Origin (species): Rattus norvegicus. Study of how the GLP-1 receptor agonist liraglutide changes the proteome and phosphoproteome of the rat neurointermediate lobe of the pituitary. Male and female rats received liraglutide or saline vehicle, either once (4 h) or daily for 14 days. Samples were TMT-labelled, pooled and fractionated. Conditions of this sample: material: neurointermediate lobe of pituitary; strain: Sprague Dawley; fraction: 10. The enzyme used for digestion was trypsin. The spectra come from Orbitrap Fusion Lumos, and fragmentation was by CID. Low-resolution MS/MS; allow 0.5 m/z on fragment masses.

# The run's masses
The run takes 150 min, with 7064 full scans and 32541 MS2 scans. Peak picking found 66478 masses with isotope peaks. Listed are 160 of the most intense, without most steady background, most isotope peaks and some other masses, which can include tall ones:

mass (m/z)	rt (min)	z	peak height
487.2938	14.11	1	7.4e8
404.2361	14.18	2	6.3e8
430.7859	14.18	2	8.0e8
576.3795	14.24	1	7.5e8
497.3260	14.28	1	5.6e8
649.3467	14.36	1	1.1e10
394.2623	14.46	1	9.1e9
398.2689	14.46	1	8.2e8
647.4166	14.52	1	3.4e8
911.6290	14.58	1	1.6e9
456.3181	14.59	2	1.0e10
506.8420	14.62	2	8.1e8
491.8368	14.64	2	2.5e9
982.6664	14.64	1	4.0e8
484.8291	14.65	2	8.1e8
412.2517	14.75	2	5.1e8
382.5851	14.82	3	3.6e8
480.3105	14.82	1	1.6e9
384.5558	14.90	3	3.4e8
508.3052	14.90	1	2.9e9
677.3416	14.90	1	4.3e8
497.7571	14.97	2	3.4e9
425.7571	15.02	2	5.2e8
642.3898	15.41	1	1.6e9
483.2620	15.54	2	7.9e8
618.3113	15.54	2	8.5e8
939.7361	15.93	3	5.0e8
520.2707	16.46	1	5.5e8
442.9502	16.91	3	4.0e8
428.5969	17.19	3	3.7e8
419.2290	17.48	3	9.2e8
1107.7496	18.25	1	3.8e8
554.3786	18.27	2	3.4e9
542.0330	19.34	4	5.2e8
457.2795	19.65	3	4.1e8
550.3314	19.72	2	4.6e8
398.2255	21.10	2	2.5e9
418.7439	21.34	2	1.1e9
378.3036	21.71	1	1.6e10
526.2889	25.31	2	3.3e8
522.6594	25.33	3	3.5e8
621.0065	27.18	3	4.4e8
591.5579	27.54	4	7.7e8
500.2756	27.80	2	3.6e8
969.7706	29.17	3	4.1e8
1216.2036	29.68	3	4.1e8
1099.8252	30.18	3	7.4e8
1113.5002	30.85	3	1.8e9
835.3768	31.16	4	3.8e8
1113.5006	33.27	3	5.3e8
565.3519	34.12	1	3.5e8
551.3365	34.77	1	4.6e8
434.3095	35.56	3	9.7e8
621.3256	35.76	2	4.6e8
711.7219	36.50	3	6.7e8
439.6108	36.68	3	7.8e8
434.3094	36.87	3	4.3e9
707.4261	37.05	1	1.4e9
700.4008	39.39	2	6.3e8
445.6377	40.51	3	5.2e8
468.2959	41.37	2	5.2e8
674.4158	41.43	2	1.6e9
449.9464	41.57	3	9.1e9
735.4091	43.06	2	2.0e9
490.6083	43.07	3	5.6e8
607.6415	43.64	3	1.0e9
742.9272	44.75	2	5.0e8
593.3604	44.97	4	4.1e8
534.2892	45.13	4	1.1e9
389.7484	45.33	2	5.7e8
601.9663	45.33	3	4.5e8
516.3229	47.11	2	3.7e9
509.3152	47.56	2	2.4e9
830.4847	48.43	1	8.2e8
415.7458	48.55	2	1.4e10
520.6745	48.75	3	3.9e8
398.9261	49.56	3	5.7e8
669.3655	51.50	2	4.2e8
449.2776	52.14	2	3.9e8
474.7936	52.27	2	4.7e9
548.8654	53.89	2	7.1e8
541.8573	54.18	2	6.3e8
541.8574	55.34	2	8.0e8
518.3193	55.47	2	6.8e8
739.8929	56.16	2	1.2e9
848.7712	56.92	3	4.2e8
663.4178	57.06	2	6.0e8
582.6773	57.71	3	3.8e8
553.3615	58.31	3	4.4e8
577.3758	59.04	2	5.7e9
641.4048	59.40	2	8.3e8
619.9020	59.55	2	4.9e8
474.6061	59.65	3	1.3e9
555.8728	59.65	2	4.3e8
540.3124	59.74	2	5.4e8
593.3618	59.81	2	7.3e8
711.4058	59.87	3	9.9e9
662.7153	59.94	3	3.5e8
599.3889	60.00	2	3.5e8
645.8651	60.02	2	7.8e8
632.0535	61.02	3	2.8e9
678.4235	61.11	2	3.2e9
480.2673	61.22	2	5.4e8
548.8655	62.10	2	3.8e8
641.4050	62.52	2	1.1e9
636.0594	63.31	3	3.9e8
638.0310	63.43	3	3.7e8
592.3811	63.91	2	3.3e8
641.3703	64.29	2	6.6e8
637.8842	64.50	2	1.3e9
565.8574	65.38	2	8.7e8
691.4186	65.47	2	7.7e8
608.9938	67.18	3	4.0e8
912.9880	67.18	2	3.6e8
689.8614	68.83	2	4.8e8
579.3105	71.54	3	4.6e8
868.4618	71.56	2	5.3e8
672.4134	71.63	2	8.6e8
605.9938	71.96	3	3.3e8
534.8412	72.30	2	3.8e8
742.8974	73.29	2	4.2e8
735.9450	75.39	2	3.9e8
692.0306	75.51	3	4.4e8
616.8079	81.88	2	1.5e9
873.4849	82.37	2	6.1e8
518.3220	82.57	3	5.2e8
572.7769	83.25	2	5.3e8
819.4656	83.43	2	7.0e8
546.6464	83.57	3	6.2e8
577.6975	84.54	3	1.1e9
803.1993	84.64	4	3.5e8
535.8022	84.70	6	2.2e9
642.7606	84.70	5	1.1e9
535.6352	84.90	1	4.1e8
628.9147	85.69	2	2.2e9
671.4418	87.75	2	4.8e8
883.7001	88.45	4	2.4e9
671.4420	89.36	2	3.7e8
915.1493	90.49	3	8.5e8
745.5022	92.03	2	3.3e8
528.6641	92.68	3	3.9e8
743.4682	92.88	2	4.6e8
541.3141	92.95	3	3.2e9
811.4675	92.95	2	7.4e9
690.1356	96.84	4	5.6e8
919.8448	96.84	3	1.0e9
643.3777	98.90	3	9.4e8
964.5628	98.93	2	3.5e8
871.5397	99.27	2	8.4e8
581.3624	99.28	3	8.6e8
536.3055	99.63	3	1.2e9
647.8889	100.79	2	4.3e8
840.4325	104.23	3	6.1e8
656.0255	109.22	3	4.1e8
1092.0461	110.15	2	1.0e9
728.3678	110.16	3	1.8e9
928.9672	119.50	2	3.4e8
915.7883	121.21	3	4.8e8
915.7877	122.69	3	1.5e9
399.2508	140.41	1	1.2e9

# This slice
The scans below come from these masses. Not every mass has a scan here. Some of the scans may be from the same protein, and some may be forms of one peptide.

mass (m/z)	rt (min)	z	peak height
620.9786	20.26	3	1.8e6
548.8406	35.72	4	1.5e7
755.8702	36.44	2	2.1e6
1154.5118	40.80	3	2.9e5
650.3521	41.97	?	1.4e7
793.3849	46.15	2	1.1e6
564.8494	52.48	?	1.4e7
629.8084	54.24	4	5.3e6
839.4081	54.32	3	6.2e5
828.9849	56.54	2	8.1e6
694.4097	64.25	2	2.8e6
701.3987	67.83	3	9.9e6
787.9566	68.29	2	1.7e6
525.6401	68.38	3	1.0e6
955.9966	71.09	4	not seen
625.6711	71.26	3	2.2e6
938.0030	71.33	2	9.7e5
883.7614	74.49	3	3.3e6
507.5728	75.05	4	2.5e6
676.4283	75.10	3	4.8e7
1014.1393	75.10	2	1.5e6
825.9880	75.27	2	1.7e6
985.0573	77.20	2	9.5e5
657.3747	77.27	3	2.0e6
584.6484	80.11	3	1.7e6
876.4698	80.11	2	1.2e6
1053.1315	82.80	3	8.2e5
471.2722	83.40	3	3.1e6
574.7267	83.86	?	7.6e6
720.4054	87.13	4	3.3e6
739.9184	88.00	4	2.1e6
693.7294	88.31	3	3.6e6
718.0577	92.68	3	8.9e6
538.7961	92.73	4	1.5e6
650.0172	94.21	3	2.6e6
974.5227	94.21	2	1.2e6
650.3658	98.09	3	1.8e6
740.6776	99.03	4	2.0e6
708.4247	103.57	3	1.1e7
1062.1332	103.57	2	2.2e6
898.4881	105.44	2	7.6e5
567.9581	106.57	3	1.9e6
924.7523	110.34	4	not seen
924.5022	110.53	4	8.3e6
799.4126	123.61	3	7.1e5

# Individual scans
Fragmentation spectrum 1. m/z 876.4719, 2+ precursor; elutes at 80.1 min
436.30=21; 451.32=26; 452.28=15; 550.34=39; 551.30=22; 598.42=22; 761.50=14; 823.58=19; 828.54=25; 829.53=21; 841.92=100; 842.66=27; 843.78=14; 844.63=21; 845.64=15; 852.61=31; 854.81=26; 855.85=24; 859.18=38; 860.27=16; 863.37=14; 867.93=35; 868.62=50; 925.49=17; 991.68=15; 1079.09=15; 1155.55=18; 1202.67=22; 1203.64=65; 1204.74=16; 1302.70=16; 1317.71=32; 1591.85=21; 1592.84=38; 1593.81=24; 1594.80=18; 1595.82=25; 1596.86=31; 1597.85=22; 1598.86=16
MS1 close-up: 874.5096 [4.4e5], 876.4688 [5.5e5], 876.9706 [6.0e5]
Annotation: 451.32 y1 +K[+304.2071]; 598.42 y2 +F; 828.54 y4 +TE; 991.68 y5 +Y; 1202.67 y7 +PN; 436.30 b1 +[+304.2071]-M; 550.34 b2 +N; 761.50 b4 +PN; 867.93 p-H2O^2
Ranked matches:
- [+304.2071]-MNPNYTEFK[+304.2071], probability 99%
Protein: Glycogen synthase kinase-3 beta (Gsk3b, P18266) (or a close relative)

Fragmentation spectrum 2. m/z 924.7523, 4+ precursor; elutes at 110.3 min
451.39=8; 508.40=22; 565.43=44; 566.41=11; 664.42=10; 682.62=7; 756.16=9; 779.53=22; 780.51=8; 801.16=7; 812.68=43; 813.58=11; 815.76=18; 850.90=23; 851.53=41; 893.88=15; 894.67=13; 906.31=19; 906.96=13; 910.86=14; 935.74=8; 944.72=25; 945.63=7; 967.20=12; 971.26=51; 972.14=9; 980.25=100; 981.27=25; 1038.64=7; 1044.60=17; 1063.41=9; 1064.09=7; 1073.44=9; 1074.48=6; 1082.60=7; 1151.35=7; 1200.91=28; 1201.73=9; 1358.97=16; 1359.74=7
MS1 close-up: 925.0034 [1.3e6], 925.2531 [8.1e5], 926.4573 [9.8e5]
Annotation: 451.39 y1 +K[+304.2071]; 508.40 y2 +G; 565.43 y3 +G; 664.42 y4 +V; 779.53 y5 +D; 682.62 b7^2; 756.16 b8^2 +F; 812.68 b9^2 +I; 944.72 b11^2 +YT; 980.25 b12^2 +A; 1151.35 b16^2; 1200.91 b17^2 +V; 1358.97 b20^2 +C[+57.0215]GV; 971.26 b12-H2O^2; 566.41 y3 13C; 780.51 y5 13C
Ranked matches:
- [+304.2071]-GPDK[+304.2071]DIEFIYTAPSSAVC[+57.0215]GVSLDVGGK[+304.2071] picked at isotope +1, probability 99%
Protein: Metalloproteinase inhibitor 2 (Timp2, P30121)

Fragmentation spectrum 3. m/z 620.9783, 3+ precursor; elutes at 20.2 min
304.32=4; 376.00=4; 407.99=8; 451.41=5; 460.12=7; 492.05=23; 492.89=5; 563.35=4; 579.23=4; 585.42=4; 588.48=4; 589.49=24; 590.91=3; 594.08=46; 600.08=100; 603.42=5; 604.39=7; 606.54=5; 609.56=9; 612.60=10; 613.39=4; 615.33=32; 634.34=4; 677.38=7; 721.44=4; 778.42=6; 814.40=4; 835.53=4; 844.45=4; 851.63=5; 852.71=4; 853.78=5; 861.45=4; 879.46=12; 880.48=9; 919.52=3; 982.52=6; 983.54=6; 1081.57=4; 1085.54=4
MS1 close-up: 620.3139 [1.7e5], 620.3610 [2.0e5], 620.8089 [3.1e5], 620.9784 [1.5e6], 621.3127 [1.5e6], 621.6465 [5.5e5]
Annotation: 677.38 y5; 814.40 y6 +H; 407.99 y6^2; 982.52 y8 +PA; 492.05 y8^2; 563.35 b2 +[+304.2071]-EE; 634.34 b3 +A; 721.44 b4 +S; 778.42 b5 +G; 879.46 b6 +T; 861.45 b6-H2O; 615.33 p-H2O^3; 880.48 b6 13C
Ranked matches:
- [+304.2071]-EEASGTPAHQM[+15.9949]NLR, probability 99%
Protein: FERM domain containing kindlin 2 (Fermt2, A0A8I6G699)

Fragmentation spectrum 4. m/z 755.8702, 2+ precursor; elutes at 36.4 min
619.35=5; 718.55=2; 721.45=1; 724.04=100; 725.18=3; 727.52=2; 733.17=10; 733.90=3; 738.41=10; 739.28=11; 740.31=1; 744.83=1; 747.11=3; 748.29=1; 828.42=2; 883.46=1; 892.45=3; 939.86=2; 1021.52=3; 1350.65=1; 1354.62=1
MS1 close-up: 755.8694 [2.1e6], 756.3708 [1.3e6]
Annotation: 892.45 y7; 619.35 b3 +[+304.2071]-AQD; 1021.52 b6 +EC[+57.0215]L; 747.11 p-H2O^2
Ranked matches:
- [+304.2071]-AQDEC[+57.0215]LPAM[+15.9949]R, probability 90%
Protein: Histidine-rich glycoprotein (Hrg, Q99PS8)

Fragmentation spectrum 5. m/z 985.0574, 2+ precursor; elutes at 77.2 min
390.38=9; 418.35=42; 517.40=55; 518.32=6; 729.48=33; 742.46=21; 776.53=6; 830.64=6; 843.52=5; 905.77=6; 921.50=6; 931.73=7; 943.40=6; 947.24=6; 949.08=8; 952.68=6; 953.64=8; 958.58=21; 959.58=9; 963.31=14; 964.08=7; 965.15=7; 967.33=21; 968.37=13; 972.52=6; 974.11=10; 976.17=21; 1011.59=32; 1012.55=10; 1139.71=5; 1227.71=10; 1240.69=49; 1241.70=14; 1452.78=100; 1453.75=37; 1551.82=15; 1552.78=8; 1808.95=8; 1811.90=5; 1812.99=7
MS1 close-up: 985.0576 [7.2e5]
Annotation: 742.46 y7; 843.52 y8 +T; 1011.59 y10 +PA; 1139.71 y11 +Q; 1240.69 y12 +T; 1452.78 y14 +PD; 1551.82 y15 +V; 776.53 y15^2; 418.35 b1 +[+304.2071]-L; 517.40 b2 +V; 729.48 b4 +PD; 830.64 b5 +T; 958.58 b6 +Q; 1227.71 b9 +PAT; 390.38 a1; 976.17 p-H2O^2; 518.32 b2 13C; 959.58 b6 13C; 1012.55 y10 13C; 1241.70 y12 13C; 1453.75 y14 13C; 1552.78 y15 13C
Ranked matches:
- [+304.2071]-LVPDTQPATPAVSNVR, probability 90%
Protein: Structural maintenance of chromosomes flexible hinge domain containing 1 (Smchd1, A0A8I6GAU4)

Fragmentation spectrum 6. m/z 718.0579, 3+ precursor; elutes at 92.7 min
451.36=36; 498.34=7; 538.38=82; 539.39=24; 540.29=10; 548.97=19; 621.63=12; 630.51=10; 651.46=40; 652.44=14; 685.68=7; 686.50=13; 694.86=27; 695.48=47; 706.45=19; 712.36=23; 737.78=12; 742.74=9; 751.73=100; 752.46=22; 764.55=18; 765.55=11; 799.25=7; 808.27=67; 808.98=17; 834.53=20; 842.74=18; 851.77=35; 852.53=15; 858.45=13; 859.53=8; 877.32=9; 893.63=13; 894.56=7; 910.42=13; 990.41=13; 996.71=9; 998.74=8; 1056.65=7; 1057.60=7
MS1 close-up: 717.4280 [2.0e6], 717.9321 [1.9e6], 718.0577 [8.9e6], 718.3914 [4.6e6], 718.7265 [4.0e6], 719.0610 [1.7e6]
Annotation: 451.36 y1 +K[+304.2071]; 538.38 y2 +S; 651.46 y3 +L; 764.55 y4 +L; 893.63 y5 +E; 1056.65 y6 +Y; 858.45 b5; 498.34 b6^2 +H; 548.97 b7^2 +T; 630.51 b8^2 +Y; 694.86 b9^2 +E; 751.73 b10^2 +L; 808.27 b11^2 +L; 851.77 b12^2 +S; 539.39 y2 13C; 652.44 y3 13C; 765.55 y4 13C; 859.53 b5 13C; 894.56 y5 13C
Ranked matches:
- [+304.2071]-DYFGAHTYELLSK[+304.2071], probability 99%
Protein: 6-phosphogluconate dehydrogenase, decarboxylating (Pgd, P85968)

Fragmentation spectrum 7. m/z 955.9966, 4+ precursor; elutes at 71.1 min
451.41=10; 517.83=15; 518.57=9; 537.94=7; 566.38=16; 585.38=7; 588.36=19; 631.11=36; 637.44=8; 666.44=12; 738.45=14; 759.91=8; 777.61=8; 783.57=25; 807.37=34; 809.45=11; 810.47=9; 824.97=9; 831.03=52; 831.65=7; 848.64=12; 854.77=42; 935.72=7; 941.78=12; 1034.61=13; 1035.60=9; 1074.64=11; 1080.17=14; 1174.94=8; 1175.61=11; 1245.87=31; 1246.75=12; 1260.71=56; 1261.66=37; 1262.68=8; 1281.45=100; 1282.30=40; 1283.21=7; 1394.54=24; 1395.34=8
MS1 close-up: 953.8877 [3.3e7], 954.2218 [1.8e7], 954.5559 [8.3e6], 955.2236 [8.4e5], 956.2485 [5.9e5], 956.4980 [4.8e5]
Annotation: 451.41 y1 +K[+304.2071]; 566.38 y2 +D; 637.44 y3 +A; 738.45 y4 +T; 809.45 y5 +A; 1034.61 y8 +PGA; 517.83 y8^2; 1260.71 y10 +PE; 631.11 y10^2; 666.44 y11^2 +A; 537.94 b9^2; 1175.61 b10 +T; 588.36 b10^2; 1174.94 b19^2; 1245.87 b21^2 +AA; 1281.45 b22^2 +A; 1394.54 b24^2 +PE; 1074.64 b9 or b17^2; 1035.60 y8 13C; 1261.66 y10 13C
Ranked matches:
- [+304.2071]-EEPASGGAATPAAADK[+304.2071]DEAAAAPEPGAATADK[+304.2071], probability 90%
Protein: Myristoylated alanine-rich C-kinase substrate (Marcks, P30009)

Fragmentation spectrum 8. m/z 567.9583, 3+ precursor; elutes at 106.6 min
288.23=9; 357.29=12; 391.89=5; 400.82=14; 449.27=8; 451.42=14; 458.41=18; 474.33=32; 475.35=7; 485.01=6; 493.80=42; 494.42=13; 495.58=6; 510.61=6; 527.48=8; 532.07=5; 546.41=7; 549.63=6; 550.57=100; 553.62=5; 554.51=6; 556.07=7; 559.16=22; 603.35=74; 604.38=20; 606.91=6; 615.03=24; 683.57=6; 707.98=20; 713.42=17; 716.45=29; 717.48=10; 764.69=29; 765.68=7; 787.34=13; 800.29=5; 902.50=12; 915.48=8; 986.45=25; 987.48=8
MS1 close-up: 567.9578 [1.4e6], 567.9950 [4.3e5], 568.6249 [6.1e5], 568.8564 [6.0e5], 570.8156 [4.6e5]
Annotation: 288.23 y2 +LR; 474.33 y3 +W; 603.35 y4 +E; 716.45 y5 +I; 787.34 y6 +A; 902.50 y7 +D; 713.42 b3 +[+304.2071]-MNY; 357.29 b3^2; 800.29 b4 +S; 400.82 b4^2; 915.48 b5 +D; 458.41 b5^2; 986.45 b6 +A; 493.80 b6^2; 550.57 b7^2 +I; 615.03 b8^2 +E; 707.98 b9^2 +W; 764.69 b10^2 +L; 449.27 b5-H2O^2; 475.35 y3 13C; 604.38 y4 13C; 717.48 y5 13C; 987.48 b6 13C
Ranked matches:
- [+304.2071]-MNYSDAIEWLR, probability 99%
Protein: Asparagine--tRNA ligase, cytoplasmic (Nars1, F1LPV0)

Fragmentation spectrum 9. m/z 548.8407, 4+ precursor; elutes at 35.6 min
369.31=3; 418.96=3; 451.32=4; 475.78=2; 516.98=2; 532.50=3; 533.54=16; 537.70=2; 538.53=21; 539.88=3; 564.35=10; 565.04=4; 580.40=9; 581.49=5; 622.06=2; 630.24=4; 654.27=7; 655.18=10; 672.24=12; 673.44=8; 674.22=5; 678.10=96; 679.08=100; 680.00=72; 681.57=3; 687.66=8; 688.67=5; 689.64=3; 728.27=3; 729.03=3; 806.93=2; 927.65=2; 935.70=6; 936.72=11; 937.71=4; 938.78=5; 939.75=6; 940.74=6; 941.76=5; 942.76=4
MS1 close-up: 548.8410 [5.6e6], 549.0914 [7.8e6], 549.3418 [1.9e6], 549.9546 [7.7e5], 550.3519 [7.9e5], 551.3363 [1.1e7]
Annotation: 451.32 y1 +K[+304.2071]; 580.40 y2 +E; 564.35 y4^2 +K[+304.2071]D; 622.06 y5^2 +D; 679.08 y6^2 +N; 533.54 b4^2; 538.53 b6^3 +K[+304.2071]D
Ranked matches:
- [+304.2071]-K[+304.2071]VNDK[+304.2071]DEK[+304.2071], probability 99%
Protein: Arsenite-resistance protein 2 (Srrt, A0A8I6AM26)

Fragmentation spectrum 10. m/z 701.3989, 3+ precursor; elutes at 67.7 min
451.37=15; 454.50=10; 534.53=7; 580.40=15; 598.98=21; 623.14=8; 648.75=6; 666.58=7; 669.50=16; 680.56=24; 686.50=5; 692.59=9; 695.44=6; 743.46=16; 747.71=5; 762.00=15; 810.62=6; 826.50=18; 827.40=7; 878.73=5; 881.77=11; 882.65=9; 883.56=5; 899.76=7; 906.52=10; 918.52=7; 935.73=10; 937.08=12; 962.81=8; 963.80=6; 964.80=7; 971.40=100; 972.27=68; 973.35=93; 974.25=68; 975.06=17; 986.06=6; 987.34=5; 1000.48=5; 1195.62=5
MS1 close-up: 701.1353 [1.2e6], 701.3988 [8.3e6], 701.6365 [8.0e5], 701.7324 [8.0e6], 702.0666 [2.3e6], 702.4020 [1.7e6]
Annotation: 451.37 y1 +K[+304.2071]; 580.40 y2 +E; 743.46 y3 +Y; 906.52 y4 +Y; 1195.62 y6 +C[+57.0215]E; 534.53 b4^2; 598.98 b5^2 +E; 680.56 b6^2 +Y; 762.00 b7^2 +Y; 826.50 b8^2 +E; 695.44 p-H2O^3
Ranked matches:
- [+304.2071]-K[+304.2071]GIC[+57.0215]EYYEK[+304.2071], probability 99%
Protein: Protein SGT1 homolog (Sugt1, B0BN85)

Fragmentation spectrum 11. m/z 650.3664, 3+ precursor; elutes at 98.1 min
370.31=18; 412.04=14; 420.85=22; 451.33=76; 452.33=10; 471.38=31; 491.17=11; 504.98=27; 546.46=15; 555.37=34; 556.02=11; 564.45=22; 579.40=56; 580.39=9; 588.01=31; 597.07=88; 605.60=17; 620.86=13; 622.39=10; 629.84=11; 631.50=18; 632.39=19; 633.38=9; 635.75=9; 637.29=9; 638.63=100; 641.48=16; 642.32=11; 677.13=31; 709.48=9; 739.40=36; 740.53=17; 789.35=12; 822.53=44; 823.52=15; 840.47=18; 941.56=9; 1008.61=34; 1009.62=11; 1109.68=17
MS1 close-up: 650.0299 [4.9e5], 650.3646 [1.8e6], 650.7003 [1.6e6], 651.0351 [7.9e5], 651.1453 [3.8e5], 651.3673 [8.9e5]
Annotation: 451.33 y1 +K[+304.2071]; 579.40 y2 +Q; 739.40 y3 +C[+57.0215]; 370.31 y3^2; 840.47 y4 +T; 420.85 y4^2; 941.56 y5 +T; 471.38 y5^2; 564.45 y6^2 +W; 620.86 y7^2 +L; 709.48 b3 +[+304.2071]-LQY; 822.53 b4 +L; 1008.61 b5 +W; 504.98 b5^2; 1109.68 b6 +T; 555.37 b6^2; 597.07 b7-H2O^2; 677.13 b8-H2O^2; 546.46 b2 or b6-H2O^2; 452.33 y1 13C; 580.39 y2 13C; 740.53 y3 13C; 823.52 b4 13C; 1009.62 b5 13C
Ranked matches:
- [+304.2071]-LQYLWTTC[+57.0215]QK[+304.2071], probability 99%
Protein: Rho GTPase-activating protein 17 (Arhgap17, Q99N37)

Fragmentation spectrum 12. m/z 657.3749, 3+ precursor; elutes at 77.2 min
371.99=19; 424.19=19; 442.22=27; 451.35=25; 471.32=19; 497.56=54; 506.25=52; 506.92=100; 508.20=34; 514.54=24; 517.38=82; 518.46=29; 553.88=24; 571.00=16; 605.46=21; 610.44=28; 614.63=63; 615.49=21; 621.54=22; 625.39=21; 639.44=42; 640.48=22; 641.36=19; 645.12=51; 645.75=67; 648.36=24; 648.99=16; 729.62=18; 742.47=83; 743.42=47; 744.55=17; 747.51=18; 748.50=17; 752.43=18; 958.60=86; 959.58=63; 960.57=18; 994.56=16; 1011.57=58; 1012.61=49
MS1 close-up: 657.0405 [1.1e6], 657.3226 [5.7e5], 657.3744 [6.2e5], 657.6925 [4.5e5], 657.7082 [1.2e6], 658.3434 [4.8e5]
Annotation: 742.47 y7; 371.99 y7^2; 1011.57 y10 +PAT; 506.25 y10^2; 517.38 b2 +[+304.2071]-LV; 729.62 b4 +PD; 958.60 b6 +TQ; 614.63 b9^2 +PAT; 994.56 y10-NH3; 605.46 b9-H2O^2; 518.46 b2 13C; 743.42 y7 13C; 959.58 b6 13C
Ranked matches:
- [+304.2071]-LVPDTQPATPAVSNVR picked at isotope +1, probability 65%
Protein: Structural maintenance of chromosomes flexible hinge domain containing 1 (Smchd1, A0A8I6GAU4), if the peptide is right

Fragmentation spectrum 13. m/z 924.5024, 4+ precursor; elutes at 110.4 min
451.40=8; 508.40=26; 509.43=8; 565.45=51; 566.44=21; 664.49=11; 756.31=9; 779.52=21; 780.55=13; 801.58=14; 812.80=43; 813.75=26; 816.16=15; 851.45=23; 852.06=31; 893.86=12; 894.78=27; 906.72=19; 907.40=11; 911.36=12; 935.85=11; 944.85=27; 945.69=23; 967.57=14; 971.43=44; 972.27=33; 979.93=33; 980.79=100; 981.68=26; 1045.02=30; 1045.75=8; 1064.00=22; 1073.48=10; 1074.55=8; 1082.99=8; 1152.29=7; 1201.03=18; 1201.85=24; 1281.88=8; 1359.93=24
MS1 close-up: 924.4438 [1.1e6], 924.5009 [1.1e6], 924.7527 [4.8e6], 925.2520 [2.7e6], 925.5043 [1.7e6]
Annotation: 451.40 y1 +K[+304.2071]; 508.40 y2 +G; 565.45 y3 +G; 664.49 y4 +V; 779.52 y5 +D; 756.31 b8^2; 812.80 b9^2 +I; 944.85 b11^2 +YT; 1201.03 b17^2; 979.93 b12^2 or y7; 509.43 y2 13C; 566.44 y3 13C; 780.55 y5 13C
Ranked matches:
- [+304.2071]-GPDK[+304.2071]DIEFIYTAPSSAVC[+57.0215]GVSLDVGGK[+304.2071], probability 90%
Protein: Metalloproteinase inhibitor 2 (Timp2, P30121)

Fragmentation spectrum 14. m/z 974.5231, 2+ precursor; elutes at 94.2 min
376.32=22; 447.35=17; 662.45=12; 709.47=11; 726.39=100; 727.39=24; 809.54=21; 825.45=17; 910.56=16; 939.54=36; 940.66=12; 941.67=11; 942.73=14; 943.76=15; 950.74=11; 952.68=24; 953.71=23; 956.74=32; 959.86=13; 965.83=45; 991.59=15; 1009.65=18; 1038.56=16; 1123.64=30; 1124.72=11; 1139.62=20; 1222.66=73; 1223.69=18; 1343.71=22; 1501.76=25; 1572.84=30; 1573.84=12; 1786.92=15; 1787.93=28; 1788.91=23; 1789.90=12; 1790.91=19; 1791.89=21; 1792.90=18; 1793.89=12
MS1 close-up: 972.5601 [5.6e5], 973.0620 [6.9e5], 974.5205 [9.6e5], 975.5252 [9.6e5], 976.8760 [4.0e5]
Annotation: 726.39 y6; 825.45 y7 +V; 939.54 y8 +N; 1038.56 y9 +V; 1139.62 y10 +T; 1343.71 y12 +GF; 1501.76 y14 +GT; 1572.84 y15 +A; 376.32 b1 +[+304.2071]-A; 447.35 b2 +A; 662.45 b5 +GTG; 809.54 b6 +F; 910.56 b7 +T; 1009.65 b8 +V; 1123.64 b9 +N; 1222.66 b10 +V; 709.47 y6-NH3; 991.59 b8-H2O; 965.83 p-H2O^2; 727.39 y6 13C; 940.66 y8 13C; 1124.72 b9 13C; 1223.69 b10 13C; 1573.84 y15 13C
Ranked matches:
- [+304.2071]-AAGTGFTVNVPWNGPR, probability 99%
Protein: Protein deacetylase HDAC6 (Hdac6, A0A8I6GM68)

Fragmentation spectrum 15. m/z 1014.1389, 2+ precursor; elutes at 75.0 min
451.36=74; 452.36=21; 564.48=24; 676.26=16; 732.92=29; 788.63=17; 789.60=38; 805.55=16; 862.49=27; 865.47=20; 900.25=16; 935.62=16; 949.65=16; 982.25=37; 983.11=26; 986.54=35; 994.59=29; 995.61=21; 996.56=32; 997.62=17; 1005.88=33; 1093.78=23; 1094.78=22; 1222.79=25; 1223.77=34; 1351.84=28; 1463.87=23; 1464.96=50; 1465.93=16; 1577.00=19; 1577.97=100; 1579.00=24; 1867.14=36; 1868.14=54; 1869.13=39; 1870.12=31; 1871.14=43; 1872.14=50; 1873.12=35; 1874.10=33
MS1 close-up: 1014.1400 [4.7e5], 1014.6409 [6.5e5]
Annotation: 451.36 y1 +K[+304.2071]; 564.48 y2 +I; 805.55 y4 +QL; 865.47 b2 +[+304.2071]-QK[+304.2071]; 994.59 b3 +E; 1093.78 b4 +V; 1222.79 b5 +E; 676.26 b6^2 +Q; 1463.87 b7 +L; 1577.00 b8 +I; 788.63 y4-NH3; 452.36 y1 13C; 995.61 b3 13C
Ranked matches:
- [+304.2071]-QK[+304.2071]EVEQLIK[+304.2071], probability 99%
Protein: Proteasome subunit alpha type-4 (Psma4, P21670)

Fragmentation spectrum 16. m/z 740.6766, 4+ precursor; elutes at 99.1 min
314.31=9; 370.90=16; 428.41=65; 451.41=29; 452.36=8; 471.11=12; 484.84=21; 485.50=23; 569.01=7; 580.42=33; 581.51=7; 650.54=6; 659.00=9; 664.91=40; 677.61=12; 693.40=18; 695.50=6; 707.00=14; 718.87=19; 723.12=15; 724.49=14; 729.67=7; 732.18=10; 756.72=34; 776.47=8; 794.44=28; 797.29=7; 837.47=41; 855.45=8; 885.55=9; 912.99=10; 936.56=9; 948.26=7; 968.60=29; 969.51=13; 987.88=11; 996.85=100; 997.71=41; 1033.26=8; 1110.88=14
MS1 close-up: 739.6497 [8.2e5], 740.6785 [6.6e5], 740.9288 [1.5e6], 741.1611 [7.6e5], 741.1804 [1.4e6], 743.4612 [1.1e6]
Annotation: 451.41 y1 +K[+304.2071]; 580.42 y2 +E; 693.40 y3 +L; 677.61 y9^2; 948.26 y14^2; 996.85 y15^2 +P; 664.91 y15^3; 1110.88 y17^2 +DI; 314.31 b3^2 +[+304.2071]-AHN; 370.90 b4^2 +I; 855.45 b5 +D; 428.41 b5^2; 968.60 b6 +I; 484.84 b6^2; 569.01 b8^2 +PA; 718.87 b17^3; 756.72 b18^3 +L; 794.44 b19^3 +L; 1033.26 b16-H2O^2; 837.47 b20^3 or b5-H2O; 452.36 y1 13C; 581.51 y2 13C; 969.51 b6 13C
Ranked matches:
- [+304.2071]-AHNIDIPATQQIPHIEALLEK[+304.2071], probability 99%
Protein: Structural maintenance of chromosomes flexible hinge domain containing 1 (Smchd1, A0A8I6GAU4)

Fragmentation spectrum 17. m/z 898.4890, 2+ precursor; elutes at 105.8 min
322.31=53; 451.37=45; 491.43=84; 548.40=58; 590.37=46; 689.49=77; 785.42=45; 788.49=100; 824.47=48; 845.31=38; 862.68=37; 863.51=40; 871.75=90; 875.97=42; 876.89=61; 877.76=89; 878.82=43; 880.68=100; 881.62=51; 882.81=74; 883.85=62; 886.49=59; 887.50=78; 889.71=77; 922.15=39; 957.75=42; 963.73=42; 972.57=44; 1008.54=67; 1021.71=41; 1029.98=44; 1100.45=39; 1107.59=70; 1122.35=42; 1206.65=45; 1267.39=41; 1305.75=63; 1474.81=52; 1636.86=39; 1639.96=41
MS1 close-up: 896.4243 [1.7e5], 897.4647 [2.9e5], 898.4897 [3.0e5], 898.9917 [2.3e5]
Annotation: 322.31 y2 +FR; 824.47 y7; 1008.54 y9 +LA; 1107.59 y10 +V; 1206.65 y11 +V; 1305.75 y12 +V; 491.43 b2 +[+304.2071]-AD; 590.37 b3 +V; 689.49 b4 +V; 788.49 b5 +V; 972.57 b7 +LA; 1474.81 b12; 889.71 p-H2O^2
Ranked matches:
- [+304.2071]-ADVVVLAGAVC[+57.0215]DFR, probability 99%
Protein: 2-hydroxyacyl-CoA lyase 2 (Ilvbl, A6K931)

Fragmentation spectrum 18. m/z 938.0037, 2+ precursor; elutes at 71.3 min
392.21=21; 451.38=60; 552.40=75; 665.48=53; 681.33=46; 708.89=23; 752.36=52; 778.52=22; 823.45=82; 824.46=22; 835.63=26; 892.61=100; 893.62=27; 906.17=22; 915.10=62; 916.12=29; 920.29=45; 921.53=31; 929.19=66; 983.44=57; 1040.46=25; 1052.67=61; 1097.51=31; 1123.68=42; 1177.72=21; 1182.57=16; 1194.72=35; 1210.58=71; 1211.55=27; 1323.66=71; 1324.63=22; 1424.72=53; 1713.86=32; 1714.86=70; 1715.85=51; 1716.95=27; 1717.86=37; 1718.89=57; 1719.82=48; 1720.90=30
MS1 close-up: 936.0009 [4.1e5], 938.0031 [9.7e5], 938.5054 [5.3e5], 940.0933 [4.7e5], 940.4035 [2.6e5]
Annotation: 451.38 y1 +K[+304.2071]; 552.40 y2 +T; 665.48 y3 +L; 778.52 y4 +L; 835.63 y5 +G; 892.61 y6 +G; 1052.67 y7 +C[+57.0215]; 1123.68 y8 +A; 1194.72 y9 +A; 392.21 b1 +[+304.2071]-S; 681.33 b3 +C[+57.0215]E; 752.36 b4 +A; 823.45 b5 +A; 983.44 b6 +C[+57.0215]; 1040.46 b7 +G; 1097.51 b8 +G; 1210.58 b9 +L; 1424.72 b11 +LT; 1177.72 y9-NH3; 1182.57 a9; 1323.66 y10 or b10; 929.19 p-H2O^2; 824.46 b5 13C; 893.62 y6 13C; 1211.55 b9 13C
Ranked matches:
- [+304.2071]-SC[+57.0215]EAAC[+57.0215]GGLLTK[+304.2071], probability 99%
Protein: Metalloendopeptidase (Tll1, D3Z8U5)

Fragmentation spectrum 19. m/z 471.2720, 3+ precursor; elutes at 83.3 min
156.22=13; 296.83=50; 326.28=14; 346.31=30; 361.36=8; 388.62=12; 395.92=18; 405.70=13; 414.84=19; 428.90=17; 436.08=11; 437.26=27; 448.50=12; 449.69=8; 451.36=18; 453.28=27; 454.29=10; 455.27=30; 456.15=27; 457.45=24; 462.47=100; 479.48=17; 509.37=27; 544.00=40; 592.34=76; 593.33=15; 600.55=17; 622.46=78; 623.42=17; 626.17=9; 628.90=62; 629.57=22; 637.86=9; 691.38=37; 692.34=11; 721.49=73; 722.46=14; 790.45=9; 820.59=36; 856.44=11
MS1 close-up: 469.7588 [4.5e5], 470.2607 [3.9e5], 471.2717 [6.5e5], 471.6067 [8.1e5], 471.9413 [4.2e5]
Annotation: 156.22 y1 +H; 326.28 y3 +LG; 455.27 y4 +E; 592.34 y5 +H; 296.83 y5^2; 691.38 y6 +V; 346.31 y6^2; 790.45 y7 +V; 395.92 y7^2; 509.37 b2 +[+304.2071]-FG; 622.46 b3 +I; 721.49 b4 +V; 820.59 b5 +V; 479.48 b6^2 +H; 544.00 b7^2 +E; 600.55 b8^2 +L; 628.90 b9^2 +G; 437.26 y4-H2O; 593.33 y5 13C; 623.42 b3 13C; 692.34 y6 13C; 722.46 b4 13C
Ranked matches:
- [+304.2071]-FGIVVHELGH, probability 99%
Protein: Metalloendopeptidase (Tll1, D3Z8U5)

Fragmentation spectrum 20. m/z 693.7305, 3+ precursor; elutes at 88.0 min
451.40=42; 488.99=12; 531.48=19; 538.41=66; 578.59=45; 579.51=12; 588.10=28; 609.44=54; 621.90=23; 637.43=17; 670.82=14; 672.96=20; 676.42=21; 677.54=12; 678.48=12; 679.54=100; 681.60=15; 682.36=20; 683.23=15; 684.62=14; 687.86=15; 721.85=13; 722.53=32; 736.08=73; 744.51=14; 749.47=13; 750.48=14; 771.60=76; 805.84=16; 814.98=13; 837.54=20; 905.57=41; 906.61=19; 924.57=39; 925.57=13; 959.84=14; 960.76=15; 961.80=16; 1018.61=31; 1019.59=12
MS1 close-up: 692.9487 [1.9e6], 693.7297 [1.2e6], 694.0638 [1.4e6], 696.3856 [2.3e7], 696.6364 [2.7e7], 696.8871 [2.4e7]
Annotation: 451.40 y1 +K[+304.2071]; 538.41 y2 +S; 609.44 y3 +A; 722.53 y4 +L; 837.54 y5 +D; 924.57 y6 +S; 531.48 y7^2 +H; 588.10 y8^2 +I; 905.57 b5; 1018.61 b6 +I; 578.59 b7^2 +H; 621.90 b8^2 +S; 736.08 b10^2 +DL; 771.60 b11^2 +A; 814.98 b12^2 +S; 679.54 b9^2 or b3; 687.86 p-H2O^3; 906.61 b5 13C; 925.57 y6 13C; 1019.59 b6 13C
Ranked matches:
- [+304.2071]-NIFPEIHSDLASK[+304.2071], probability 99%
Protein: Rho GTPase-activating protein 17 (Arhgap17, Q99N37)

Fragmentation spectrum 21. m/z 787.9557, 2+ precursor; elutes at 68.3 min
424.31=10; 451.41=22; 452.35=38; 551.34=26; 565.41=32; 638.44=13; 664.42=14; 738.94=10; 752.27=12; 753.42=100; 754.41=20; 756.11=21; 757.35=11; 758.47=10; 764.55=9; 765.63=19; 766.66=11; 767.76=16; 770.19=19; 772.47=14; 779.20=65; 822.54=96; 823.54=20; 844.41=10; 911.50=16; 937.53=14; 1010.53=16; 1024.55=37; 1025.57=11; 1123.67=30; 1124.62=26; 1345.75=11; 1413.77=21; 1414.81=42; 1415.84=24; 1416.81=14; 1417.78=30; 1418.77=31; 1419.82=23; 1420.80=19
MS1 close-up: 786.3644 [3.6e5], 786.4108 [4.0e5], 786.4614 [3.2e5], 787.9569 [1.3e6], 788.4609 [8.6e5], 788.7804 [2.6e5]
Annotation: 451.41 y1 +K[+304.2071]; 565.41 y2 +N; 664.42 y3 +V; 765.63 y4 +T; 822.54 y5 +G; 937.53 y6 +D; 1024.55 y7 +S; 1123.67 y8 +V; 452.35 b1 +[+304.2071]-F; 551.34 b2 +V; 638.44 b3 +S; 753.42 b4 +D; 911.50 b6 +GT; 1010.53 b7 +V; 424.31 a1; 779.20 p-H2O^2; 754.41 b4 13C; 766.66 y4 13C; 823.54 y5 13C; 1025.57 y7 13C
Ranked matches:
- [+304.2071]-FVSDGTVNK[+304.2071], probability 99%
Protein: Metalloendopeptidase (Tll1, D3Z8U5)

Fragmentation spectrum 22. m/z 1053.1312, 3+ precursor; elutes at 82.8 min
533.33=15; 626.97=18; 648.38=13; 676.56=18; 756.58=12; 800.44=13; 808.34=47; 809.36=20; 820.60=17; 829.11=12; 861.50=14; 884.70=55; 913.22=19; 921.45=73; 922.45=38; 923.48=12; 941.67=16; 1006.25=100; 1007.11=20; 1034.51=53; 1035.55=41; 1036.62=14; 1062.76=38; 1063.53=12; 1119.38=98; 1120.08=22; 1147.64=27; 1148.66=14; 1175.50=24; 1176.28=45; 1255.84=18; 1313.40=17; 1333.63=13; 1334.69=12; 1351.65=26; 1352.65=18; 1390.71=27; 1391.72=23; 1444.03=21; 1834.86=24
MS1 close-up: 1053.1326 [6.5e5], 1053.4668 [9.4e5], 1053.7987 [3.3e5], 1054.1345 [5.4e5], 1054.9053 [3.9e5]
Annotation: 533.33 y4; 648.38 y5 +D; 808.34 y6 +C[+57.0215]; 921.45 y7 +L; 1034.51 y8 +I; 1147.64 y9 +I; 1333.63 y11 +GE; 1390.71 y12 +G; 800.44 b4; 626.97 b7^2 +YC[+57.0215]E; 1351.65 b8 +V; 676.56 b8^2; 756.58 b9^2 +C[+57.0215]; 820.60 b10^2 +Q; 884.70 b11^2 +Q; 913.22 b12^2 +G; 941.67 b13^2 +G; 1006.25 b14^2 +E; 1062.76 b15^2 +I; 1119.38 b16^2 +I; 1175.50 b17^2 +L; 1255.84 b18^2 +C[+57.0215]; 1313.40 b19^2 +D; 1444.03 b21^2 +TC[+57.0215]; 809.36 y6 13C; 922.45 y7 13C; 1035.55 y8 13C; 1148.66 y9 13C; 1334.69 y11 13C; 1352.65 b8 13C; 1391.72 y12 13C
Ranked matches:
- [+304.2071]-DHQDYC[+57.0215]EVC[+57.0215]QQGGEIILC[+57.0215]DTC[+57.0215]PR, probability 99%
Protein: Chromodomain-helicase-DNA-binding protein 4 (Chd4, E9PU01)

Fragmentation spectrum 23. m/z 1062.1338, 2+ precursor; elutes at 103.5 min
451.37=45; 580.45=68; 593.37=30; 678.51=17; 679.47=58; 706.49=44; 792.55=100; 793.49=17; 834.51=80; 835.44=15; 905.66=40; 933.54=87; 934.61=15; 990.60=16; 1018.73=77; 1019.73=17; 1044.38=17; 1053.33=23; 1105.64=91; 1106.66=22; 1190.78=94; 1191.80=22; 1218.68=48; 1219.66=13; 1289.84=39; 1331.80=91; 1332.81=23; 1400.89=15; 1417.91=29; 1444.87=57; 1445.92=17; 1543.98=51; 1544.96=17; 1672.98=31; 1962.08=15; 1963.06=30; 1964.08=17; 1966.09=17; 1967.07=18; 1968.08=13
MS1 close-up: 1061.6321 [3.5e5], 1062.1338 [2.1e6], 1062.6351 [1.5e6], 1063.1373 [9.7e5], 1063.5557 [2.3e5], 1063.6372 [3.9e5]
Annotation: 580.45 y2 +EK[+304.2071]; 679.47 y3 +V; 792.55 y4 +L; 905.66 y5 +I; 1018.73 y6 +L; 1190.78 y8 +GD; 1289.84 y9 +V; 1417.91 y10 +Q; 593.37 b3 +[+304.2071]-SSN; 706.49 b4 +I; 834.51 b5 +Q; 933.54 b6 +V; 990.60 b7 +G; 1105.64 b8 +D; 1218.68 b9 +L; 1331.80 b10 +I; 1444.87 b11 +L; 1543.98 b12 +V; 1672.98 b13 +E; 1400.89 y10-NH3; 678.51 a4; 451.37 y1 or a2; 1053.33 p-H2O^2; 793.49 y4 13C; 835.44 b5 13C; 934.61 b6 13C; 1019.73 y6 13C; 1106.66 b8 13C; 1191.80 y8 13C; 1219.66 b9 13C; 1332.81 b10 13C; 1445.92 b11 13C; 1544.96 b12 13C
Ranked matches:
- [+304.2071]-SSNIQVGDLILVEK[+304.2071], probability 99%
Protein: Phospholipid-transporting ATPase (Atp9a, A0A8I6GI47)

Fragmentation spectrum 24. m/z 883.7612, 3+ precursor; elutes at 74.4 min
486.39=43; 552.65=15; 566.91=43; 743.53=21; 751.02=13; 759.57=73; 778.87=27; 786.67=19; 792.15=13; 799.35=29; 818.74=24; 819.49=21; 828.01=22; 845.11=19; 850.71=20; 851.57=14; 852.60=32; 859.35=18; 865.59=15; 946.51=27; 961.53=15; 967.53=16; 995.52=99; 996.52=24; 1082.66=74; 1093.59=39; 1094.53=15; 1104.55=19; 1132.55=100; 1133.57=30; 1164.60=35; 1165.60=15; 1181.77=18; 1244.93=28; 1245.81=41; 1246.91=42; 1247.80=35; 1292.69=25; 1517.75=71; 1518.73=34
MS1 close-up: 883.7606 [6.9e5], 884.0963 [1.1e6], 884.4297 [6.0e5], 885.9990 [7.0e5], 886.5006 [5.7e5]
Annotation: 486.39 y4; 786.67 y7 +NAD; 946.51 y8 +C[+57.0215]; 1093.59 y9 +F; 1164.60 y10 +A; 1292.69 y11 +Q; 1517.75 y13 +PQ; 759.57 y13^2; 828.01 y14^2 +H; 552.65 y14^3; 799.35 b4; 995.52 b6 +PV; 1132.55 b7 +H; 566.91 b7^2; 743.53 b10^2 +PQQ; 778.87 b11^2 +A; 852.60 b12^2 +F; 1082.66 b16^2; 1181.77 b18^2 +VV; 967.53 a6; 1104.55 a7; 996.52 b6 13C; 1094.53 y9 13C; 1133.57 b7 13C; 1165.60 y10 13C; 1518.73 y13 13C
Ranked matches:
- [+304.2071]-C[+57.0215]SC[+57.0215]SPVHPQQAFC[+57.0215]NADVVIR, probability 99%
Protein: Metalloproteinase inhibitor 2 (Timp2, P30121)

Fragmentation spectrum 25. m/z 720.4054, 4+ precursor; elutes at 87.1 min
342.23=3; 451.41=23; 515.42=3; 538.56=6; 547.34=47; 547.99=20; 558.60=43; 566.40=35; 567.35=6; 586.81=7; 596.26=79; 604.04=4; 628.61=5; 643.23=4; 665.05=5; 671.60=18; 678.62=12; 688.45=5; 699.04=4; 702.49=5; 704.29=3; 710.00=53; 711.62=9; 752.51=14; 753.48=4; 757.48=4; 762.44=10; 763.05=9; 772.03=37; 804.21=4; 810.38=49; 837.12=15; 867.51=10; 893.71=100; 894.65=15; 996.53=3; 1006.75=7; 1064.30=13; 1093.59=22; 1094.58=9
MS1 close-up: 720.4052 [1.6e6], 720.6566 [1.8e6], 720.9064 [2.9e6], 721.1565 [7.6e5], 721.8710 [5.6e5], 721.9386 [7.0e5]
Annotation: 451.41 y1 +K[+304.2071]; 566.40 y2 +D; 752.51 y3 +W; 867.51 y4 +D; 996.53 y5 +E; 1093.59 y6 +P; 547.34 y6^2; 604.04 y7^2 +L; 665.05 b6^2; 837.12 b9^2 +SQE; 558.60 b9^3; 893.71 b10^2 +L; 596.26 b10^3; 1064.30 b13^2 +PED; 710.00 b13^3; 772.03 b14^3 +W; 810.38 b15^3 +D; 567.35 y2 13C; 753.48 y3 13C; 1094.58 y6 13C
Ranked matches:
- [+304.2071]-IK[+304.2071]PHLMSQELPEDWDK[+304.2071], probability 99%
Protein: Protein disulfide-isomerase (P4hb, P04785)

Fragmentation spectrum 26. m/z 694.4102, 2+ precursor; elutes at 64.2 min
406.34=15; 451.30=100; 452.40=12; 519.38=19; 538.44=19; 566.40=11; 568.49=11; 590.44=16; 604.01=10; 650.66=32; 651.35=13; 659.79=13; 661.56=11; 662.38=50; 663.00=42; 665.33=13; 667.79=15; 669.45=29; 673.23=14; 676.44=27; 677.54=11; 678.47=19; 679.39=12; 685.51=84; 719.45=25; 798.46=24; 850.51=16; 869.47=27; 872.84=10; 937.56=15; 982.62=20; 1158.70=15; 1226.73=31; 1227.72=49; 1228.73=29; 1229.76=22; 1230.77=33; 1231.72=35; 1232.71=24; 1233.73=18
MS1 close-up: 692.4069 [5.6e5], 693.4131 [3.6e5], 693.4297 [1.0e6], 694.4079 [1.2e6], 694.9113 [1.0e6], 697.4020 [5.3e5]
Annotation: 451.30 y1 +K[+304.2071]; 538.44 y2 +S; 669.45 y3 +M; 798.46 y4 +E; 869.47 y5 +A; 982.62 y6 +L; 406.34 b1 +[+304.2071]-T; 519.38 b2 +L; 590.44 b3 +A; 719.45 b4 +E; 850.51 b5 +M; 937.56 b6 +S; 651.35 y3-H2O; 685.51 p-H2O^2; 452.40 y1 13C
Ranked matches:
- [+304.2071]-TLAEMSK[+304.2071], probability 99%
Protein: Sodium channel protein type 9 subunit alpha (Scn9a, O08562)

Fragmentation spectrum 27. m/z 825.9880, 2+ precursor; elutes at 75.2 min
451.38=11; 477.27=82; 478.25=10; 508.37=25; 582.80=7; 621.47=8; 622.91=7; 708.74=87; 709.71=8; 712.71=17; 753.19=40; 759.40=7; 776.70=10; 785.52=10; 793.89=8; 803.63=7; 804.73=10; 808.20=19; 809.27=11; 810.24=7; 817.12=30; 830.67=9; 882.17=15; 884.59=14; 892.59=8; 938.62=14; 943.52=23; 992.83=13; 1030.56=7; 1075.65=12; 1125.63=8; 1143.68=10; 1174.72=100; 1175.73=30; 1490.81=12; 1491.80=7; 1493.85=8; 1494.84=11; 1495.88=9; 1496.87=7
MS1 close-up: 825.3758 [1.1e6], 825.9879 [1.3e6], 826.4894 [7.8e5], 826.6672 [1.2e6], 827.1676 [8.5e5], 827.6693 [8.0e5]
Annotation: 451.38 y1 +K[+304.2071]; 508.37 y2 +G; 621.47 y3 +I; 708.74 y4 +S; 892.59 y6 +AI; 1174.72 y9 +GPQ; 477.27 b2 +[+304.2071]-GN[+0.9840]; 759.40 b5 +GPQ; 943.52 b7 +AI; 1030.56 b8 +S; 1143.68 b9 +I; 803.63 y5-H2O; 1125.63 b9-H2O; 817.12 p-H2O^2; 478.25 b2 13C; 709.71 y4 13C; 1175.73 y9 13C
Ranked matches:
- [+304.2071]-GN[+0.9840]GPQAISIGK[+304.2071], probability 98%
Protein: Metalloendopeptidase (Tll1, D3Z8U5)

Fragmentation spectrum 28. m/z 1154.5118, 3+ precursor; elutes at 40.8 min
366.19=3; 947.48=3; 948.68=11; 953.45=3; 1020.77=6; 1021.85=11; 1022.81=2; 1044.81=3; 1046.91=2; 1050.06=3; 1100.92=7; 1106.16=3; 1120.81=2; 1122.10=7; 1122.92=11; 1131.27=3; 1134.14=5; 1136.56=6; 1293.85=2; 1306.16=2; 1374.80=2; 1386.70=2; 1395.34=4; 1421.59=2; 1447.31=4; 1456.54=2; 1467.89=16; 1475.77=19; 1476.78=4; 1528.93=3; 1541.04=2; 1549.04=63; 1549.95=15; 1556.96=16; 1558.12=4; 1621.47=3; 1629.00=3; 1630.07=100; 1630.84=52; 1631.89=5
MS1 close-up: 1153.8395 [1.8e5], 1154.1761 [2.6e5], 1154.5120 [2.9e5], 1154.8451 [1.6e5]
Annotation: -
Ranked matches: no confident match

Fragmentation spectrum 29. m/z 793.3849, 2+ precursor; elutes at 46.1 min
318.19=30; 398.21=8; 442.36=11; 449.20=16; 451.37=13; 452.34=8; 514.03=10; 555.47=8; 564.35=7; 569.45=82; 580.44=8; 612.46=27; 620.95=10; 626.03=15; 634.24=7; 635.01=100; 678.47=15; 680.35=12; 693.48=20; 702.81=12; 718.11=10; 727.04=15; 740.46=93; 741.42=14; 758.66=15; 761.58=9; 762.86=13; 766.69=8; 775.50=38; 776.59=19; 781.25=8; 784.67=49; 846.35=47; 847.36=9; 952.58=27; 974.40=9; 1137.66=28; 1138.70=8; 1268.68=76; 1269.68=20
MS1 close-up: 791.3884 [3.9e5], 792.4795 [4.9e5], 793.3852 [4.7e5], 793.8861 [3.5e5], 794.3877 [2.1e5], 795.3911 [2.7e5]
Annotation: -
Ranked matches: unknown

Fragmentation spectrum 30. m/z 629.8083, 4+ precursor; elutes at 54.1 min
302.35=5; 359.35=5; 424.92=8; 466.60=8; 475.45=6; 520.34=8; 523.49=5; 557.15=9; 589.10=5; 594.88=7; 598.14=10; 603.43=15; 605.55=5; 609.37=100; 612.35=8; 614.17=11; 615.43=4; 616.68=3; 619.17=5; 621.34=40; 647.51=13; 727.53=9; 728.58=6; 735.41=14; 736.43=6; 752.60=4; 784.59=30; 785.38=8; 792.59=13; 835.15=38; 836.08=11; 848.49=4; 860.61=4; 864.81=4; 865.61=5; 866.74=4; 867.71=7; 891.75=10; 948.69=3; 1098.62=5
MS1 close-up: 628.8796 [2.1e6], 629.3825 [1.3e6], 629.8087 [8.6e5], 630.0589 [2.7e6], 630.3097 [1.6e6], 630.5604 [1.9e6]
Annotation: 647.51 y10^2; 727.53 y11^2 +C[+57.0215]; 784.59 y12^2 +N; 835.15 y13^2 +T; 557.15 y13^3; 891.75 y14^2 +L; 948.69 y15^2 +N; 520.34 b2 +[+304.2071]-SQ; 621.34 b3 +T; 735.41 b4 +N; 848.49 b5 +L; 424.92 b5^2; 612.35 b8^2 +TNC[+57.0215]; 860.61 b12^2; 603.43 b3-H2O; 736.43 b4 13C
Ranked matches:
- [+304.2071]-SQTNLTNC[+57.0215]PFHDQPHLM[+15.9949]R, probability 90%
Protein: Cystatin-C (Cst3, P14841)

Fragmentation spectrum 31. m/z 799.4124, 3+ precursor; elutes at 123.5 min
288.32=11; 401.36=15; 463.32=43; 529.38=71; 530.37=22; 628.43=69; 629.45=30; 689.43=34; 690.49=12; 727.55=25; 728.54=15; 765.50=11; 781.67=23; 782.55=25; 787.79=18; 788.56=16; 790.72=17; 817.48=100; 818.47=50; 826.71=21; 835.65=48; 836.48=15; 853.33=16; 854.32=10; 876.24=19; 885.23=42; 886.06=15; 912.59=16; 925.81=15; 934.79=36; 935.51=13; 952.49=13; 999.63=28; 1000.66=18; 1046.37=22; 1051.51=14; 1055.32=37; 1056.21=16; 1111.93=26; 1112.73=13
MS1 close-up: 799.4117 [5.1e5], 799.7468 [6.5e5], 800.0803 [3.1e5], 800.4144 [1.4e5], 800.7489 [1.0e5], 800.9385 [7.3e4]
Annotation: 288.32 y2 +LR; 401.36 y3 +I; 529.38 y4 +Q; 628.43 y5 +V; 727.55 y6 +V; 912.59 y8 +NA; 999.63 y9 +S; 790.72 y14^2; 463.32 b2 +[+304.2071]-GT; 689.43 b4 +PE; 817.48 b5 +Q; 835.65 b13^2; 885.23 b14^2 +V; 934.79 b15^2 +V; 1055.32 b17^2 +QI; 1111.93 b18^2 +L; 530.37 y4 13C; 629.45 y5 13C; 690.49 b4 13C; 728.54 y6 13C; 818.47 b5 13C; 1000.66 y9 13C
Ranked matches:
- [+304.2071]-GTPEQPQC[+47.9847]GFSNAVVQILR, probability 80%
Protein: Glutaredoxin-related protein 5, mitochondrial (Glrx5, D4ADD7), if the peptide is right

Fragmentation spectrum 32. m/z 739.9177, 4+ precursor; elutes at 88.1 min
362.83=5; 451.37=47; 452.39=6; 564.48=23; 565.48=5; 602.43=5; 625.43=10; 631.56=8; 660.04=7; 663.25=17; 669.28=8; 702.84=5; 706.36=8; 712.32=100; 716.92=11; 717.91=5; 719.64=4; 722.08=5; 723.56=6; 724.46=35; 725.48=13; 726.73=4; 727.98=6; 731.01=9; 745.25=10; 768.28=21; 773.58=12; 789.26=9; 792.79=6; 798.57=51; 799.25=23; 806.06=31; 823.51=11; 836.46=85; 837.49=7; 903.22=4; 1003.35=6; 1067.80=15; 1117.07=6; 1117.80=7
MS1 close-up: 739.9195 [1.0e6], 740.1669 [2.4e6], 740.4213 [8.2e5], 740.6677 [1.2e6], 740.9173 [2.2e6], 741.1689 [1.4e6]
Annotation: 451.37 y1 +K[+304.2071]; 564.48 y2 +L; 724.46 y3 +C[+57.0215]; 362.83 y3^2; 823.51 y4 +V; 716.92 b7^2; 773.58 b8^2 +I; 903.22 b11^2 +SGD; 631.56 b12^3 +S; 1003.35 b13^2 +L; 1067.80 b14^2 +E; 712.32 b14^3; 1117.07 b15^2 +V; 745.25 b15^3; 798.57 b16^3 +C[+57.0215]; 663.25 y9^2 or b13-H2O^3; 706.36 y10^2 or y3-H2O; 836.46 b17^3 or b10-H2O^2; 452.39 y1 13C; 565.48 y2 13C; 725.48 y3 13C
Ranked matches:
- [+304.2071]-K[+304.2071]HDC[+57.0215]ALVISGDSLEVC[+57.0215]LK[+304.2071], probability 99%
Protein: Phospholipid-transporting ATPase (Atp9a, A0A8I6GI47)

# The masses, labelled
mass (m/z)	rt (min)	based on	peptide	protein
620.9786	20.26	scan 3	[+304.2071]-EEASGTPAHQM[+15.9949]NLR	Fermt2
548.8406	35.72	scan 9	[+304.2071]-K[+304.2071]VNDK[+304.2071]DEK[+304.2071]	Srrt
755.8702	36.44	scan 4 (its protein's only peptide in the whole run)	[+304.2071]-AQDEC[+57.0215]LPAM[+15.9949]R	Hrg (rests on one peptide)
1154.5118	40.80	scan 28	not assigned	-
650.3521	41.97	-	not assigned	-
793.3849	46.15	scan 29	not assigned	-
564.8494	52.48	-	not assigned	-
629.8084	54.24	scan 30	[+304.2071]-SQTNLTNC[+57.0215]PFHDQPHLM[+15.9949]R	Cst3
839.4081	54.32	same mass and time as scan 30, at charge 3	[+304.2071]-SQTNLTNC[+57.0215]PFHDQPHLM[+15.9949]R	Cst3
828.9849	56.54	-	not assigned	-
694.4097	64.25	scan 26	[+304.2071]-TLAEMSK[+304.2071]	Scn9a
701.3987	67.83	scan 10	[+304.2071]-K[+304.2071]GIC[+57.0215]EYYEK[+304.2071]	Sugt1
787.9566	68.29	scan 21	[+304.2071]-FVSDGTVNK[+304.2071]	Tll1
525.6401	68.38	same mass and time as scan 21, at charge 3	[+304.2071]-FVSDGTVNK[+304.2071]	Tll1
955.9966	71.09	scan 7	[+304.2071]-EEPASGGAATPAAADK[+304.2071]DEAAAAPEPGAATADK[+304.2071]	Marcks
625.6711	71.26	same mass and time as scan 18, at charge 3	[+304.2071]-SC[+57.0215]EAAC[+57.0215]GGLLTK[+304.2071]	Tll1
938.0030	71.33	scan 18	[+304.2071]-SC[+57.0215]EAAC[+57.0215]GGLLTK[+304.2071]	Tll1
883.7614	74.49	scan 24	[+304.2071]-C[+57.0215]SC[+57.0215]SPVHPQQAFC[+57.0215]NADVVIR	Timp2
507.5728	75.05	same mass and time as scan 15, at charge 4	[+304.2071]-QK[+304.2071]EVEQLIK[+304.2071]	Psma4
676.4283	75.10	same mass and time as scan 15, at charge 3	[+304.2071]-QK[+304.2071]EVEQLIK[+304.2071]	Psma4
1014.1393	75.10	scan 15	[+304.2071]-QK[+304.2071]EVEQLIK[+304.2071]	Psma4
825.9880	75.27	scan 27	[+304.2071]-GN[+0.9840]GPQAISIGK[+304.2071]	Tll1
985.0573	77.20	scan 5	[+304.2071]-LVPDTQPATPAVSNVR	Smchd1
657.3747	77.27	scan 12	[+304.2071]-LVPDTQPATPAVSNVR picked at isotope +1 (uncertain)	Smchd1, if the peptide is right
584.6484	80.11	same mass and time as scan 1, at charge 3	[+304.2071]-MNPNYTEFK[+304.2071]	Gsk3b (or a close relative)
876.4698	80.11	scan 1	[+304.2071]-MNPNYTEFK[+304.2071]	Gsk3b (or a close relative)
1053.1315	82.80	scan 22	[+304.2071]-DHQDYC[+57.0215]EVC[+57.0215]QQGGEIILC[+57.0215]DTC[+57.0215]PR	Chd4
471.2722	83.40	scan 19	[+304.2071]-FGIVVHELGH	Tll1
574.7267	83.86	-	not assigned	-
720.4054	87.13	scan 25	[+304.2071]-IK[+304.2071]PHLMSQELPEDWDK[+304.2071]	P4hb
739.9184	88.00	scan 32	[+304.2071]-K[+304.2071]HDC[+57.0215]ALVISGDSLEVC[+57.0215]LK[+304.2071]	Atp9a
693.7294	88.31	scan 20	[+304.2071]-NIFPEIHSDLASK[+304.2071]	Arhgap17
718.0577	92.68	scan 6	[+304.2071]-DYFGAHTYELLSK[+304.2071]	Pgd
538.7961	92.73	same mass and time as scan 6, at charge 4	[+304.2071]-DYFGAHTYELLSK[+304.2071]	Pgd
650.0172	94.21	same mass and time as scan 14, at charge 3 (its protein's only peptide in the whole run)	[+304.2071]-AAGTGFTVNVPWNGPR	Hdac6 (rests on one peptide)
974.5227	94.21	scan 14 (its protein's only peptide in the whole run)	[+304.2071]-AAGTGFTVNVPWNGPR	Hdac6 (rests on one peptide)
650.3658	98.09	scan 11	[+304.2071]-LQYLWTTC[+57.0215]QK[+304.2071]	Arhgap17
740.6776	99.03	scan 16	[+304.2071]-AHNIDIPATQQIPHIEALLEK[+304.2071]	Smchd1
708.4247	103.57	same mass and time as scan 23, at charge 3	[+304.2071]-SSNIQVGDLILVEK[+304.2071]	Atp9a
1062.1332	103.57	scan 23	[+304.2071]-SSNIQVGDLILVEK[+304.2071]	Atp9a
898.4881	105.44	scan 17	[+304.2071]-ADVVVLAGAVC[+57.0215]DFR	Ilvbl
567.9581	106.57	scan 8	[+304.2071]-MNYSDAIEWLR	Nars1
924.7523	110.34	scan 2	[+304.2071]-GPDK[+304.2071]DIEFIYTAPSSAVC[+57.0215]GVSLDVGGK[+304.2071] picked at isotope +1	Timp2
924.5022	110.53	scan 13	[+304.2071]-GPDK[+304.2071]DIEFIYTAPSSAVC[+57.0215]GVSLDVGGK[+304.2071]	Timp2
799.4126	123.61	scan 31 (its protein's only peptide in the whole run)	[+304.2071]-GTPEQPQC[+47.9847]GFSNAVVQILR (uncertain)	Glrx5, if the peptide is right (rests on one peptide)

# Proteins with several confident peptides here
- Scans 2, 13 and 24: 2 peptides of Metalloproteinase inhibitor 2 (Timp2, P30121). These scans cover residues 27-46 and 81-107 of its 220 residues.
- Scans 5 and 16: 2 peptides of Structural maintenance of chromosomes flexible hinge domain containing 1 (Smchd1, A0A8I6GAU4). These scans cover residues 1577-1592 and 1760-1780 of its 2092 residues. Scan 12 may belong here too.
- Scans 11 and 20: 2 peptides of Rho GTPase-activating protein 17 (Arhgap17, Q99N37). These scans cover residues 357-366 and 827-839 of its 858 residues.
- Scans 18, 19, 21 and 27: 4 peptides of Metalloendopeptidase (Tll1, D3Z8U5). These scans cover residues 220-230, 235-244, 556-564 and 613-624 of its 1013 residues.
- Scans 23 and 32: 2 peptides of Phospholipid-transporting ATPase (Atp9a, A0A8I6GI47). These scans cover residues 210-223 and 780-797 of its 1105 residues.